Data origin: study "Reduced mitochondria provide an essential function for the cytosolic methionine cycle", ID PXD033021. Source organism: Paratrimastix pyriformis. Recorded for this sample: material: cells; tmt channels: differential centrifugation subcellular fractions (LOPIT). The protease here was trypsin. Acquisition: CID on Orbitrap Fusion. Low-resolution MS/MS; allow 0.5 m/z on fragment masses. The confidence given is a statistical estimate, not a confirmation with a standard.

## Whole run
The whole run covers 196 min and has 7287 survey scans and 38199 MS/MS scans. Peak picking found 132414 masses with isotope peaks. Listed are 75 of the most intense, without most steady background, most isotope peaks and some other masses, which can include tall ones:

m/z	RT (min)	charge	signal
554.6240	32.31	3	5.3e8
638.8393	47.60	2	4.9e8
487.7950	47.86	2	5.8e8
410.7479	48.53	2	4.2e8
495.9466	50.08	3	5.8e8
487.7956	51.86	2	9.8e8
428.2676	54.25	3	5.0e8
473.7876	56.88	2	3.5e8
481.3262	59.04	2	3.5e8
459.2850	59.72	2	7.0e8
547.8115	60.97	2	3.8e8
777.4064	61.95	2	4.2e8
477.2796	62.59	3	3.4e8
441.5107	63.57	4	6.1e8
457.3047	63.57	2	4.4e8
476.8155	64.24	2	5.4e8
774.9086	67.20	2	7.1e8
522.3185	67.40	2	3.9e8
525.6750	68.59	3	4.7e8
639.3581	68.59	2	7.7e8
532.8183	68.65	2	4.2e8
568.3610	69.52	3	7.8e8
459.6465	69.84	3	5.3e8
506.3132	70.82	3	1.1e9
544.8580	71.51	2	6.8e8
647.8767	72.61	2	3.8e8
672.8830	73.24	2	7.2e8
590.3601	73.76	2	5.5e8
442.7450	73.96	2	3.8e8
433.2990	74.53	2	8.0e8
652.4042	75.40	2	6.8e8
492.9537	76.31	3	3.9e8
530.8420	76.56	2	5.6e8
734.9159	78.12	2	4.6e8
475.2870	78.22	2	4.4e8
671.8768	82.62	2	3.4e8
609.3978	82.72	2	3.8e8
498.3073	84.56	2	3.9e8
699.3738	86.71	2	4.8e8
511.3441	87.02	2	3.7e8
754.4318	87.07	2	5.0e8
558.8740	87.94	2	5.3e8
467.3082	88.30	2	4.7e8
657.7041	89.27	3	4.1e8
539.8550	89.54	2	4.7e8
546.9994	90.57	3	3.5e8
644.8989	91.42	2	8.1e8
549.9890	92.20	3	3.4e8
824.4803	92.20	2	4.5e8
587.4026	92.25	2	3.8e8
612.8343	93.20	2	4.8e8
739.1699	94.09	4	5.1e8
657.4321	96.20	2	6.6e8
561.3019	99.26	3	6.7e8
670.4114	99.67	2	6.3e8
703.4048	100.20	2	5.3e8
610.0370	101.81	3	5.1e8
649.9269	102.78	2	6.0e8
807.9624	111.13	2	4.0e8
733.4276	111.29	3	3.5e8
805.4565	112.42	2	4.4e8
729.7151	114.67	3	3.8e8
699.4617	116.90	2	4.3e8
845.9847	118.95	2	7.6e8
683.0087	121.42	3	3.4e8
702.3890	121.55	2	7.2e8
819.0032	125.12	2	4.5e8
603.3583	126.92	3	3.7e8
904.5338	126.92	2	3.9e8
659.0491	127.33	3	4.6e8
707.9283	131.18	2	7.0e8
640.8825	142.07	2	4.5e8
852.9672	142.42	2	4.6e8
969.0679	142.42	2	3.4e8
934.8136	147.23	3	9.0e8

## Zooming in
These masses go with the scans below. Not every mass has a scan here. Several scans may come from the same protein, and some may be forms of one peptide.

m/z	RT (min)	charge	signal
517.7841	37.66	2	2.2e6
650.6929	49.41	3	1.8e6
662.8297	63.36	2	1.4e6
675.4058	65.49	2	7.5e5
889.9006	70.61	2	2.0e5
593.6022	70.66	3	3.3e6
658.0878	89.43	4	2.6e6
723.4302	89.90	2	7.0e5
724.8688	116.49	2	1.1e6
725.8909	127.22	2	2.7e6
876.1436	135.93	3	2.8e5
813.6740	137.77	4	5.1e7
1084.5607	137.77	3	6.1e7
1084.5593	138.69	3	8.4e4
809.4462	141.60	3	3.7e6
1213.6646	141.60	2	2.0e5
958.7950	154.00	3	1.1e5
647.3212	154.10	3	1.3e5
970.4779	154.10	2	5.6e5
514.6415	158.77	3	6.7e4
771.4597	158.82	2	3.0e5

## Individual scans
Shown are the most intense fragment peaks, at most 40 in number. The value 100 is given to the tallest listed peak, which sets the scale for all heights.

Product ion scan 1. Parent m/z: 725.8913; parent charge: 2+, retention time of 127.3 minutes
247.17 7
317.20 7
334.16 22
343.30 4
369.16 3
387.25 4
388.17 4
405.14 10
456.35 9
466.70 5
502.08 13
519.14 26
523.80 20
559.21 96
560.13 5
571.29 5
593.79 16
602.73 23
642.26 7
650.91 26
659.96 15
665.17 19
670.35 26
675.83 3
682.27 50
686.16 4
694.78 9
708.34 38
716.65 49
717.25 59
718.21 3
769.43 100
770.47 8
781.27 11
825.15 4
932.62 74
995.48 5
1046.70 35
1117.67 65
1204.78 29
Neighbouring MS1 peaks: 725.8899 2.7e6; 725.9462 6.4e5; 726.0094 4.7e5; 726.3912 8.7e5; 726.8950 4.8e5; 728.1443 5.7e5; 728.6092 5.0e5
Annotation:
247.17 → y2 +NN
334.16 → y3 +S
405.14 → y4 +A
519.14 → y5 +N
682.27 → y6 +Y
781.27 → y7 +V
995.48 → y9 +DV
343.30 → b1 +[TMT6plex]-I
456.35 → b2 +I
571.29 → b3 +D
670.35 → b4 +V
769.43 → b5 +V
932.62 → b6 +Y
1046.70 → b7 +N
1117.67 → b8 +A
1204.78 → b9 +S
317.20 → y3-NH3
387.25 → y4-H2O
388.17 → y4-NH3
502.08 → y5-NH3
665.17 → y6-NH3
642.26 → a4
717.25 → p-H2O²⁺
770.47 → b5 M+1
Interpretation: [TMT6plex]-IIDVVYNASNN (very high)

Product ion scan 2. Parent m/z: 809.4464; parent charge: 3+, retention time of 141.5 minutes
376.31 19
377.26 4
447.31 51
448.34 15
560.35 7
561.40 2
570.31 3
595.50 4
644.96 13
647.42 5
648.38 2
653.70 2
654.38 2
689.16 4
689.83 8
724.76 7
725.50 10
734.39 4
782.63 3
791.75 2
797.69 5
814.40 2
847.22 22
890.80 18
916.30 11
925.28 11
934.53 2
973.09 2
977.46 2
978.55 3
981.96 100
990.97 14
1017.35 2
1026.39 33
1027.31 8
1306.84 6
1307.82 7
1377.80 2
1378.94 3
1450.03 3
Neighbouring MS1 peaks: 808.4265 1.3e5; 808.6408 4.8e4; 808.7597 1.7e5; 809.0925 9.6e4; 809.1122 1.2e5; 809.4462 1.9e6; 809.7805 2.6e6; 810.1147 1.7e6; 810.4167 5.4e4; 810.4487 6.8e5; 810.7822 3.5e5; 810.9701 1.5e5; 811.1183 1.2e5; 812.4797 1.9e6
Annotation:
376.31 → y1 +K[TMT6plex]
447.31 → y2 +A
560.35 → y3 +I
647.42 → y4 +S
734.39 → y5 +S
978.55 → y7 +DE
725.50 → y12²⁺
570.31 → b3 +[TMT6plex]-INL
814.40 → b5 +PF
977.46 → b6 +Y
1306.84 → b9 +ETV
1377.80 → b10 +A
689.83 → b10²⁺
782.63 → b12²⁺ +AD
847.22 → b13²⁺ +E
890.80 → b14²⁺ +S
990.97 → b16²⁺ +SI
1026.39 → b17²⁺ +A
644.96 → b9-H2O²⁺
925.28 → b15-H2O²⁺
981.96 → b16-H2O²⁺
377.26 → y1 M+1
448.34 → y2 M+1
561.40 → y3 M+1
648.38 → y4 M+1
Interpretation: [TMT6plex]-INLPFYETVAADESSIAK[TMT6plex] (very high)

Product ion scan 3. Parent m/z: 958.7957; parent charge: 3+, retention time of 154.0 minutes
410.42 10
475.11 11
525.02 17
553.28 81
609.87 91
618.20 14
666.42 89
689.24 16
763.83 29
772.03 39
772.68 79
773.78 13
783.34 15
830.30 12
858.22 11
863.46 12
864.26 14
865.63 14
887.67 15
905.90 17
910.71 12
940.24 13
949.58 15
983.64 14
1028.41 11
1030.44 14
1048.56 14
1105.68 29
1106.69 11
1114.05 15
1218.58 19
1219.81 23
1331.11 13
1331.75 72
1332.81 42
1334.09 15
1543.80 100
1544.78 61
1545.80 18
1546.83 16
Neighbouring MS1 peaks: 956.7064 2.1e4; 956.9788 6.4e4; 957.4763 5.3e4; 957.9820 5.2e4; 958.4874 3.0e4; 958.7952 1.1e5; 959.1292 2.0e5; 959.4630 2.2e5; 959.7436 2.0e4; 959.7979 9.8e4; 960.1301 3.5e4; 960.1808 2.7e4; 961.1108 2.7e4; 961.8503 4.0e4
Annotation:
618.20 → y5
983.64 → y8 +SFM
1543.80 → y13
772.68 → y13²⁺
1028.41 → y18²⁺
689.24 → b4
949.58 → b6 +ME
1048.56 → b7 +V
525.02 → b7²⁺
1105.68 → b8 +G
553.28 → b8²⁺
1218.58 → b9 +I
609.87 → b9²⁺
1331.75 → b10 +I
666.42 → b10²⁺
1030.44 → b7-H2O
1106.69 → b8 M+1
1332.81 → b10 M+1
1544.78 → y13 M+1
Interpretation: [TMT6plex]-EAC[Carbamidomethyl]VMEVGIIPGNYESFMSDLQR (high)

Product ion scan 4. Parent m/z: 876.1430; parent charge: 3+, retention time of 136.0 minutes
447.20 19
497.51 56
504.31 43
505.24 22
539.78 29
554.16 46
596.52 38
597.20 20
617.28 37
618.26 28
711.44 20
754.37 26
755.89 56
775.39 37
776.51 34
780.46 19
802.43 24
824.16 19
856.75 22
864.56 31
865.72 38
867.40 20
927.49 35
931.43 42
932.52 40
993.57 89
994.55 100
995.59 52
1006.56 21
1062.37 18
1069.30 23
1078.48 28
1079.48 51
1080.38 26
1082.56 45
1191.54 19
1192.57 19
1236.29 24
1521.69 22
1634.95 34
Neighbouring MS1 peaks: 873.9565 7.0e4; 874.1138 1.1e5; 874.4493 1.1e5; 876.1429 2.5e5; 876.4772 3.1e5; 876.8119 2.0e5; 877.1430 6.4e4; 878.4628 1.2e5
Annotation:
504.31 → y2 +QK[TMT6plex]
617.28 → y3 +L
754.37 → y4 +H
993.57 → y7 +PAA
497.51 → y7²⁺
931.43 → b7
1078.48 → b8 +F
539.78 → b8²⁺
1191.54 → b9 +L
865.72 → b14²⁺
1062.37 → b18²⁺
775.39 → b5 or y12²⁺
Interpretation: [TMT6plex]-AEDDDVGFLLTDLPAAHLQK[TMT6plex] (high)

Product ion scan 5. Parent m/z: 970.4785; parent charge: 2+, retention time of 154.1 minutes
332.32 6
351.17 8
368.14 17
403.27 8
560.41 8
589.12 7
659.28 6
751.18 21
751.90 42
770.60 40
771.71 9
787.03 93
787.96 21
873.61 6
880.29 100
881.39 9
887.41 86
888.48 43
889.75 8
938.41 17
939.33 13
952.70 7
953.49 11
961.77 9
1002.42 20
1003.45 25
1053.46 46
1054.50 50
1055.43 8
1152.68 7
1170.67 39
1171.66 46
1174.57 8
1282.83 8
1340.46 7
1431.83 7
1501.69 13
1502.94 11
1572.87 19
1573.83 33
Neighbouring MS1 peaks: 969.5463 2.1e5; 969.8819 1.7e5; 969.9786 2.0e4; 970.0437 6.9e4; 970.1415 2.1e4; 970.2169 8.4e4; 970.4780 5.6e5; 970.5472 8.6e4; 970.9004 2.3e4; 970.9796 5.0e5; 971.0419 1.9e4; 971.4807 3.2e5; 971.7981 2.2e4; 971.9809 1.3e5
Annotation:
368.14 → y2 +WY
938.41 → y8
1053.46 → y9 +D
560.41 → b3 +[TMT6plex]-GC[Carbamidomethyl]I
659.28 → b4 +V
887.41 → b6 +EV
1002.42 → b7 +D
1170.67 → b9 +PA
1501.69 → b12 +PYA
1572.87 → b13 +A
351.17 → y2-NH3
770.60 → y6 or b5-H2O
961.77 → p-H2O²⁺
888.48 → b6 M+1
939.33 → y8 M+1
Interpretation: [TMT6plex]-GC[Carbamidomethyl]IVEVDPAPYAAWY (very high)

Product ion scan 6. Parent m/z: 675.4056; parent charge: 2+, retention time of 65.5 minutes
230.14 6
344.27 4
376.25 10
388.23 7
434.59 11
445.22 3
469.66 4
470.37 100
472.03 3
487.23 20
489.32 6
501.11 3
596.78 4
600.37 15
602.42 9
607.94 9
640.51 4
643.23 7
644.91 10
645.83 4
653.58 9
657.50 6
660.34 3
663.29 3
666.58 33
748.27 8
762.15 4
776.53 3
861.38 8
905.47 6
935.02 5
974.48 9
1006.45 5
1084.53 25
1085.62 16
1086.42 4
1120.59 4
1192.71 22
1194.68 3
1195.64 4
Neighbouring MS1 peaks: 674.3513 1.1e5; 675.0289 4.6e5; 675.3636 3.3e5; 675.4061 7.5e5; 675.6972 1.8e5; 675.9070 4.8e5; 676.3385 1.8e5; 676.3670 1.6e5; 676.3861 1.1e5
Annotation:
376.25 → y1 +K[TMT6plex]
489.32 → y2 +L
602.42 → y3 +L
905.47 → y6 +SES
445.22 → b3 +[TMT6plex]-AGS
748.27 → b6 +SES
861.38 → b7 +L
974.48 → b8 +L
643.23 → b5-H2O
666.58 → p-H2O²⁺
Interpretation: [TMT6plex]-AGSSESLLK[TMT6plex] (very high)

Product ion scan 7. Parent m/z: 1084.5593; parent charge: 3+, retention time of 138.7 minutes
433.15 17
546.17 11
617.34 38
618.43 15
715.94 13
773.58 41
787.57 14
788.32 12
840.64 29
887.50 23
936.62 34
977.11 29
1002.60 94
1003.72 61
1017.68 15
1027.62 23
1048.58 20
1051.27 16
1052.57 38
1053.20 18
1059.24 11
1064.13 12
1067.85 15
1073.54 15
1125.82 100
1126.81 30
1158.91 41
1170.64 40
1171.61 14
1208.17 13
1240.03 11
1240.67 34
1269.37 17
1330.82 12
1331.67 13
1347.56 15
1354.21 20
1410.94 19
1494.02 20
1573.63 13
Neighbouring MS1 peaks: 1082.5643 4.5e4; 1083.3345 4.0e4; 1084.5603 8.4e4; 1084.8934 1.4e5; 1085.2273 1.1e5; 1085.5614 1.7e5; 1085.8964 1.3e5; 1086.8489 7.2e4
Compared with scan 5, this peptide measures about 1311.71 Da heavier. Recurring here: scan 5's b6, b7 and b9.
Annotation:
433.15 → y2 +GK[TMT6plex]
546.17 → y3 +L
617.34 → y4 +A
773.58 → y6 +GV
936.62 → y7 +Y
1073.54 → y8 +H
1330.82 → y10 +EQ
1494.02 → y11 +Y
840.64 → y12²⁺ +W
1125.82 → y18²⁺
887.50 → b6
1002.60 → b7 +D
1170.64 → b9 +PA
715.94 → b11²⁺ +PY
1158.91 → b18²⁺
1240.03 → b19²⁺ +Y
618.43 → y4 M+1
1003.72 → b7 M+1
1171.61 → b9 M+1
Interpretation: [TMT6plex]-GC[Carbamidomethyl]IVEVDPAPYAAWYEQHYGVALGK[TMT6plex] (very high)

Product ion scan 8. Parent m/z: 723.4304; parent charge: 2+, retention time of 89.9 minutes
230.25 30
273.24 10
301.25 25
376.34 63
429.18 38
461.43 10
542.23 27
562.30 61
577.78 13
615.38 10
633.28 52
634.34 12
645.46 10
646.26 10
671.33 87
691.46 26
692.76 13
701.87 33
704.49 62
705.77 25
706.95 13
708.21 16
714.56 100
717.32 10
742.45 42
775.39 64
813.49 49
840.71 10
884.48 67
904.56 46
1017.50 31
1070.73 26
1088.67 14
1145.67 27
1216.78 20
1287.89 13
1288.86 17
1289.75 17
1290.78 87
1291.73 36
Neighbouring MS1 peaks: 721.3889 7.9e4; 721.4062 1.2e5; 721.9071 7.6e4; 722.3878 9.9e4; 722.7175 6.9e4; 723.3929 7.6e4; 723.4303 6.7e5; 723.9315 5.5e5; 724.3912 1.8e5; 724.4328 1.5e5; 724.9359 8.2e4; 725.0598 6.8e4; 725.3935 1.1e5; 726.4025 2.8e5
Annotation:
376.34 → y1 +K[TMT6plex]
562.30 → y2 +W
633.28 → y3 +A
704.49 → y4 +A
775.39 → y5 +A
904.56 → y6 +E
1017.50 → y7 +L
1145.67 → y8 +Q
301.25 → b1 +[TMT6plex]-A
429.18 → b2 +Q
542.23 → b3 +L
671.33 → b4 +E
742.45 → b5 +A
813.49 → b6 +A
884.48 → b7 +A
1070.73 → b8 +W
615.38 → y3-H2O
273.24 → a1
714.56 → p-H2O²⁺
634.34 → y3 M+1
Interpretation: [TMT6plex]-AQLEAAAWK[TMT6plex] (very high)

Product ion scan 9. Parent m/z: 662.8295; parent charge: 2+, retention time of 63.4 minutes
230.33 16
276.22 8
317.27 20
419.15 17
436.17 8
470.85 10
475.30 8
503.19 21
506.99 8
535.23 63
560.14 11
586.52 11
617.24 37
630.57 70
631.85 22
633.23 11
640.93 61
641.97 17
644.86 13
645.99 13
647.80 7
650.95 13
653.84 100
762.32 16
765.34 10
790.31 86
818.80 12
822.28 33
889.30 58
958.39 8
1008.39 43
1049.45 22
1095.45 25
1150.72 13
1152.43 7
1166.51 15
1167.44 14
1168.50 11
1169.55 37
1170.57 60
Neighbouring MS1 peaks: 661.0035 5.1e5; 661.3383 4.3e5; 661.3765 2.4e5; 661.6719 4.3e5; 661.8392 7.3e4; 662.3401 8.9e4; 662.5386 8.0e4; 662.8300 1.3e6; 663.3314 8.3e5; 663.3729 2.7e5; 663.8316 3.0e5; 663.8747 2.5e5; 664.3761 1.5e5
Annotation:
276.22 → y2 +TR
436.17 → y3 +C[Carbamidomethyl]
535.23 → y4 +V
765.34 → y6 +TE
822.28 → y7 +G
1008.39 → y8 +W
317.27 → b1 +[TMT6plex]-S
503.19 → b2 +W
560.14 → b3 +G
790.31 → b5 +TE
889.30 → b6 +V
1049.45 → b7 +C[Carbamidomethyl]
419.15 → y3-NH3
475.30 → a2
762.32 → a5
653.84 → p-H2O²⁺
Interpretation: [TMT6plex]-SWGTEVC[Carbamidomethyl]TR (very high)

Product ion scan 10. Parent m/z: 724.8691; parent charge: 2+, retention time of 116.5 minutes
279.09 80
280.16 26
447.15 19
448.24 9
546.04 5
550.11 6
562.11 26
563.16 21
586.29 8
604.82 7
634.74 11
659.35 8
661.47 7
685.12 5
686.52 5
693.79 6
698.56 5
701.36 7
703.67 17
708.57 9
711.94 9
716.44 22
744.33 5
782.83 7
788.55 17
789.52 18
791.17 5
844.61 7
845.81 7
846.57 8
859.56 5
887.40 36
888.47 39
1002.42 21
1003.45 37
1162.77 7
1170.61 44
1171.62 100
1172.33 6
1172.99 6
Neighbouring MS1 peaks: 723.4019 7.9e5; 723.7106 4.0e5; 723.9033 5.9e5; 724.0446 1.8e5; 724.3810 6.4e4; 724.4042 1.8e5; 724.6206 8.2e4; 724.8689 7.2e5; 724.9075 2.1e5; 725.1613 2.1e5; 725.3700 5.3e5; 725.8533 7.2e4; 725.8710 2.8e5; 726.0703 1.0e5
Against scan 5, the neutral mass is about 491.22 Da lighter. Recurring here: that scan's b4, b6 and b9. Moved by the same mass: scan 5's y9 to 562.11 (y5 here).
Annotation:
279.09 → y2 +PY
562.11 → y5 +DPA
659.35 → b4
788.55 → b5 +E
887.40 → b6 +V
1170.61 → b9 +DPA
447.15 → y4 or b2
1002.42 → y9 or b7
Interpretation: [TMT6plex]-GC[Carbamidomethyl]IVEVDPAPY (very high)

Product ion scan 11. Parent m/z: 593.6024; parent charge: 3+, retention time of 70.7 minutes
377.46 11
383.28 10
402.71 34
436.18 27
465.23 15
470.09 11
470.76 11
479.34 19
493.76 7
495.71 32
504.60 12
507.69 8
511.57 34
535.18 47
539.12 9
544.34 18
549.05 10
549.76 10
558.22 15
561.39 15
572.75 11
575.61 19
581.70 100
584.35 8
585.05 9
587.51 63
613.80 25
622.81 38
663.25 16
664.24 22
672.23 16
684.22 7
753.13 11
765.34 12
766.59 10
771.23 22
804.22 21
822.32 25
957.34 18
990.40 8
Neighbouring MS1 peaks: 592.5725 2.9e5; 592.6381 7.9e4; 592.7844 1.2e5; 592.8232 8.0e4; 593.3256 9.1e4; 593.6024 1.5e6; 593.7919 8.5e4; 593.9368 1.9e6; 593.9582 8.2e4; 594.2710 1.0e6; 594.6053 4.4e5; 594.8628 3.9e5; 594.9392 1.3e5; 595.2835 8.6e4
Against scan 9, the neutral mass is about 454.14 Da heavier. Recurring here: scan 9's y3, y4, y6 and y7. Moved by the same mass: scan 9's b1 to 771.23 (b7 here), b2 to 957.34 (b8 here).
Annotation:
436.18 → y3 +C[Carbamidomethyl]TR
535.18 → y4 +V
664.24 → y5 +E
765.34 → y6 +T
383.28 → y6²⁺
822.32 → y7 +G
504.60 → y8²⁺ +W
684.22 → b6
771.23 → b7 +S
957.34 → b8 +W
479.34 → b8²⁺
507.69 → b9²⁺ +G
558.22 → b10²⁺ +T
622.81 → b11²⁺ +E
672.23 → b12²⁺ +V
402.71 → y7-H2O²⁺
990.40 → y8-H2O
495.71 → y8-H2O²⁺
663.25 → b12-H2O²⁺
587.51 → p-H2O³⁺
Interpretation: LDHGNFSWGTEVC[Carbamidomethyl]TR (very high)

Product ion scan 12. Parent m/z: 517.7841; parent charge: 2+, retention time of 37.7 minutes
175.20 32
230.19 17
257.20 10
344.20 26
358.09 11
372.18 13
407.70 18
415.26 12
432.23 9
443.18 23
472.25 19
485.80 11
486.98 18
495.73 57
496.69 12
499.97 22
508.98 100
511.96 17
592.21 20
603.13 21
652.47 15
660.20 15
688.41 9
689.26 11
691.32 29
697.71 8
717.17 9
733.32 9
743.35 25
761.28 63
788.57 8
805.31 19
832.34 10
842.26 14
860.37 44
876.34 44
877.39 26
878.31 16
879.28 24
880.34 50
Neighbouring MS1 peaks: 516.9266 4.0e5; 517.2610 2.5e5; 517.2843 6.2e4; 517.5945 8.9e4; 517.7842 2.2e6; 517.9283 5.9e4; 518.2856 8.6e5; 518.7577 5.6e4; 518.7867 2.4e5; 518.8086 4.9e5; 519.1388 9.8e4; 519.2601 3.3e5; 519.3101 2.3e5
Annotation:
175.20 → y1 +R
432.23 → y4 +GTV
592.21 → y5 +C[Carbamidomethyl]
691.32 → y6 +V
344.20 → b1 +[TMT6plex]-N
443.18 → b2 +V
603.13 → b3 +C[Carbamidomethyl]
660.20 → b4 +G
761.28 → b5 +T
860.37 → b6 +V
358.09 → y3-NH3
743.35 → b5-H2O
415.26 → a2
733.32 → a5
832.34 → a6
508.98 → p-H2O²⁺
Interpretation: [TMT6plex]-NVC[Carbamidomethyl]GTVR (very high)

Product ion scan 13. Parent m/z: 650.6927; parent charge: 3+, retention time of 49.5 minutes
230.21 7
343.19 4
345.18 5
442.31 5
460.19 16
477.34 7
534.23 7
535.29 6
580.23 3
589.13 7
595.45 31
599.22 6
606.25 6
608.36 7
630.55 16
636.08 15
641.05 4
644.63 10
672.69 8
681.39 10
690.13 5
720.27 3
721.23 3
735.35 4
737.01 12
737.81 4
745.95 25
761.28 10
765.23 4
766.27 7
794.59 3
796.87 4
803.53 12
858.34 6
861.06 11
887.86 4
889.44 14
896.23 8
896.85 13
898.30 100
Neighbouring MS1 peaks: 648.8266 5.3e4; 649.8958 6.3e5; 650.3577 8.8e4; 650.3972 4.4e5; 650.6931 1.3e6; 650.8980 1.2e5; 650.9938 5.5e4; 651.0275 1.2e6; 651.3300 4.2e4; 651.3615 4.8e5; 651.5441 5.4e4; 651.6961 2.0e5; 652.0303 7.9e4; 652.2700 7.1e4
Annotation:
477.34 → y2 +TK[TMT6plex]
606.25 → y3 +E
735.35 → y4 +E
595.45 → y6²⁺ +PK[TMT6plex]
681.39 → y8²⁺ +TA
745.95 → y9²⁺ +E
803.53 → y10²⁺ +D
345.18 → b1 +[TMT6plex]-D
460.19 → b2 +D
589.13 → b3 +E
690.13 → b4 +T
761.28 → b5 +A
858.34 → b6 +P
608.36 → b7²⁺ +K[TMT6plex]
672.69 → b8²⁺ or y8-H2O²⁺
644.63 → p-H2O³⁺
Interpretation: [TMT6plex]-DDETAPK[TMT6plex]EETK[TMT6plex] (very high)

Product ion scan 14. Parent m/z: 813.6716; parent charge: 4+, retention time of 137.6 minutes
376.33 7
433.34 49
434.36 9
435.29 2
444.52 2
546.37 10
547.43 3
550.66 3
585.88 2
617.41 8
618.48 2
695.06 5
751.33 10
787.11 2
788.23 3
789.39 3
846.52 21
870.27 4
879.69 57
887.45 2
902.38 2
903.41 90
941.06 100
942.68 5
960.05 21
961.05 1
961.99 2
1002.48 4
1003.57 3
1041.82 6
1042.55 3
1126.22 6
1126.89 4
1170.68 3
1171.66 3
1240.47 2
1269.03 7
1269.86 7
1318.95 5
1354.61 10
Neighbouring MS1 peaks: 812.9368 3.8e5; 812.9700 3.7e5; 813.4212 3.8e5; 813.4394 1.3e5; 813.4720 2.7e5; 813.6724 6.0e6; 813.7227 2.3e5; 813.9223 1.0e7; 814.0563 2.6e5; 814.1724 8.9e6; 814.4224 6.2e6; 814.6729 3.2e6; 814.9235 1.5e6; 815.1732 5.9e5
Same neutral mass as scan 7, in a different charge state. Recurring here: that scan's b6, b7, b9, y2, y3 and y4.
Annotation:
376.33 → y1 +K[TMT6plex]
433.34 → y2 +G
546.37 → y3 +L
617.41 → y4 +A
1041.82 → y16²⁺
789.39 → y19³⁺ +DPA
887.45 → b6
1002.48 → b7 +D
1170.68 → b9 +PA
751.33 → b12²⁺ +PYA
787.11 → b13²⁺ +A
879.69 → b14²⁺ +W
434.36 → y2 M+1
547.43 → y3 M+1
618.48 → y4 M+1
1003.57 → b7 M+1
1171.66 → b9 M+1
Interpretation: [TMT6plex]-GC[Carbamidomethyl]IVEVDPAPYAAWYEQHYGVALGK[TMT6plex] (high)

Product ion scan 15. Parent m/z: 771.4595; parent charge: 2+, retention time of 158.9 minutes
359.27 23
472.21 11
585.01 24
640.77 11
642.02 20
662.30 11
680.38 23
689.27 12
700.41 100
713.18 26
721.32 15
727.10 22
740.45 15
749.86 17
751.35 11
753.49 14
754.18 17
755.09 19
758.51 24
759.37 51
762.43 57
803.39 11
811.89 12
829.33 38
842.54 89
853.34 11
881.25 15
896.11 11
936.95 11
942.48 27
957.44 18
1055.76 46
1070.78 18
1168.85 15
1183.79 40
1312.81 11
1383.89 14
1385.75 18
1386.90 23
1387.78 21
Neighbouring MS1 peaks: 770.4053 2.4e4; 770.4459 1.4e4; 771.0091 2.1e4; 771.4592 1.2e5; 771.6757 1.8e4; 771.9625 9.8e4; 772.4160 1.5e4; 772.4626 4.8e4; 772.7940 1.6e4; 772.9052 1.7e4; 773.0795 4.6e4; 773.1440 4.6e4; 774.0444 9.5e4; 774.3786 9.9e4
Annotation:
842.54 → y8
957.44 → y9 +D
1070.78 → y10 +L
1183.79 → y11 +L
359.27 → b1 +[TMT6plex]-E
472.21 → b2 +L
700.41 → b4 +LD
829.33 → b5 +E
942.48 → b6 +L
1055.76 → b7 +L
1168.85 → b8 +L
762.43 → p-H2O²⁺
Interpretation: [TMT6plex]-ELLDELLLAAGR (very high)

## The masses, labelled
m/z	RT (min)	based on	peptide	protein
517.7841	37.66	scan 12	[TMT6plex]-NVC[Carbamidomethyl]GTVR	Uncharacterized protein (A0ABQ8U3R8)
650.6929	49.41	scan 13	[TMT6plex]-DDETAPK[TMT6plex]EETK[TMT6plex]	40S ribosomal protein S8 (A0ABQ8UH82)
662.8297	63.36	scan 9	[TMT6plex]-SWGTEVC[Carbamidomethyl]TR	40S ribosomal protein S8 (A0ABQ8UH82)
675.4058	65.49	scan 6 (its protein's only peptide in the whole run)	[TMT6plex]-AGSSESLLK[TMT6plex]	Heterogeneous nuclear ribonucleoprotein Q (A0ABQ8UK91) (rests on one peptide)
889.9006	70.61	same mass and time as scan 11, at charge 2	LDHGNFSWGTEVC[Carbamidomethyl]TR	40S ribosomal protein S8 (A0ABQ8UH82)
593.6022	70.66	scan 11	LDHGNFSWGTEVC[Carbamidomethyl]TR	40S ribosomal protein S8 (A0ABQ8UH82)
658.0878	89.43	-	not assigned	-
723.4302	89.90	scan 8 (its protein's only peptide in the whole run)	[TMT6plex]-AQLEAAAWK[TMT6plex]	Uncharacterized protein (A0ABQ8UQN1) (rests on one peptide)
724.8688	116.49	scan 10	[TMT6plex]-GC[Carbamidomethyl]IVEVDPAPY	40S ribosomal protein S8 (A0ABQ8UH82)
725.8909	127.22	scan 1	[TMT6plex]-IIDVVYNASNN	40S ribosomal protein S8 (A0ABQ8UH82)
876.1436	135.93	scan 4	[TMT6plex]-AEDDDVGFLLTDLPAAHLQK[TMT6plex]	Paraspeckle component 1 (A0ABQ8UVP8)
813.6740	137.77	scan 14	[TMT6plex]-GC[Carbamidomethyl]IVEVDPAPYAAWYEQHYGVALGK[TMT6plex]	40S ribosomal protein S8 (A0ABQ8UH82)
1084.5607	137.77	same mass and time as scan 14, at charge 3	[TMT6plex]-GC[Carbamidomethyl]IVEVDPAPYAAWYEQHYGVALGK[TMT6plex]	40S ribosomal protein S8 (A0ABQ8UH82)
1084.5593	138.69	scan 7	[TMT6plex]-GC[Carbamidomethyl]IVEVDPAPYAAWYEQHYGVALGK[TMT6plex]	40S ribosomal protein S8 (A0ABQ8UH82)
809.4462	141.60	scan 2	[TMT6plex]-INLPFYETVAADESSIAK[TMT6plex]	Uncharacterized protein (A0ABQ8U3R8)
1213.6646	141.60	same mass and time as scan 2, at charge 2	[TMT6plex]-INLPFYETVAADESSIAK[TMT6plex]	Uncharacterized protein (A0ABQ8U3R8)
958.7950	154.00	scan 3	[TMT6plex]-EAC[Carbamidomethyl]VMEVGIIPGNYESFMSDLQR	rRNA metabolism protein (A0ABQ8UPC4)
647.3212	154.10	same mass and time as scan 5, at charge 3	[TMT6plex]-GC[Carbamidomethyl]IVEVDPAPYAAWY	40S ribosomal protein S8 (A0ABQ8UH82)
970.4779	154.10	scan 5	[TMT6plex]-GC[Carbamidomethyl]IVEVDPAPYAAWY	40S ribosomal protein S8 (A0ABQ8UH82)
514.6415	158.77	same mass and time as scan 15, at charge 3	[TMT6plex]-ELLDELLLAAGR	Paraspeckle component 1 (A0ABQ8UVP8)
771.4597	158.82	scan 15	[TMT6plex]-ELLDELLLAAGR	Paraspeckle component 1 (A0ABQ8UVP8)

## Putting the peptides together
- Scans 1, 5, 7, 9, 10, 11, 13 and 14: 7 peptides of 40S ribosomal protein S8 (PAPYR_8712, A0ABQ8UH82). These scans cover residues 60-74, 78-88, 99-123 and 127-137 of its 214 residues.
- Scans 2 and 12: 2 peptides of Uncharacterized protein (PAPYR_11463, A0ABQ8U3R8). These scans cover residues 97-121 of its 126 residues.
- Scans 4 and 15: 2 peptides of Paraspeckle component 1 (PAPYR_1742, A0ABQ8UVP8). These scans cover residues 163-182 and 317-328 of its 359 residues.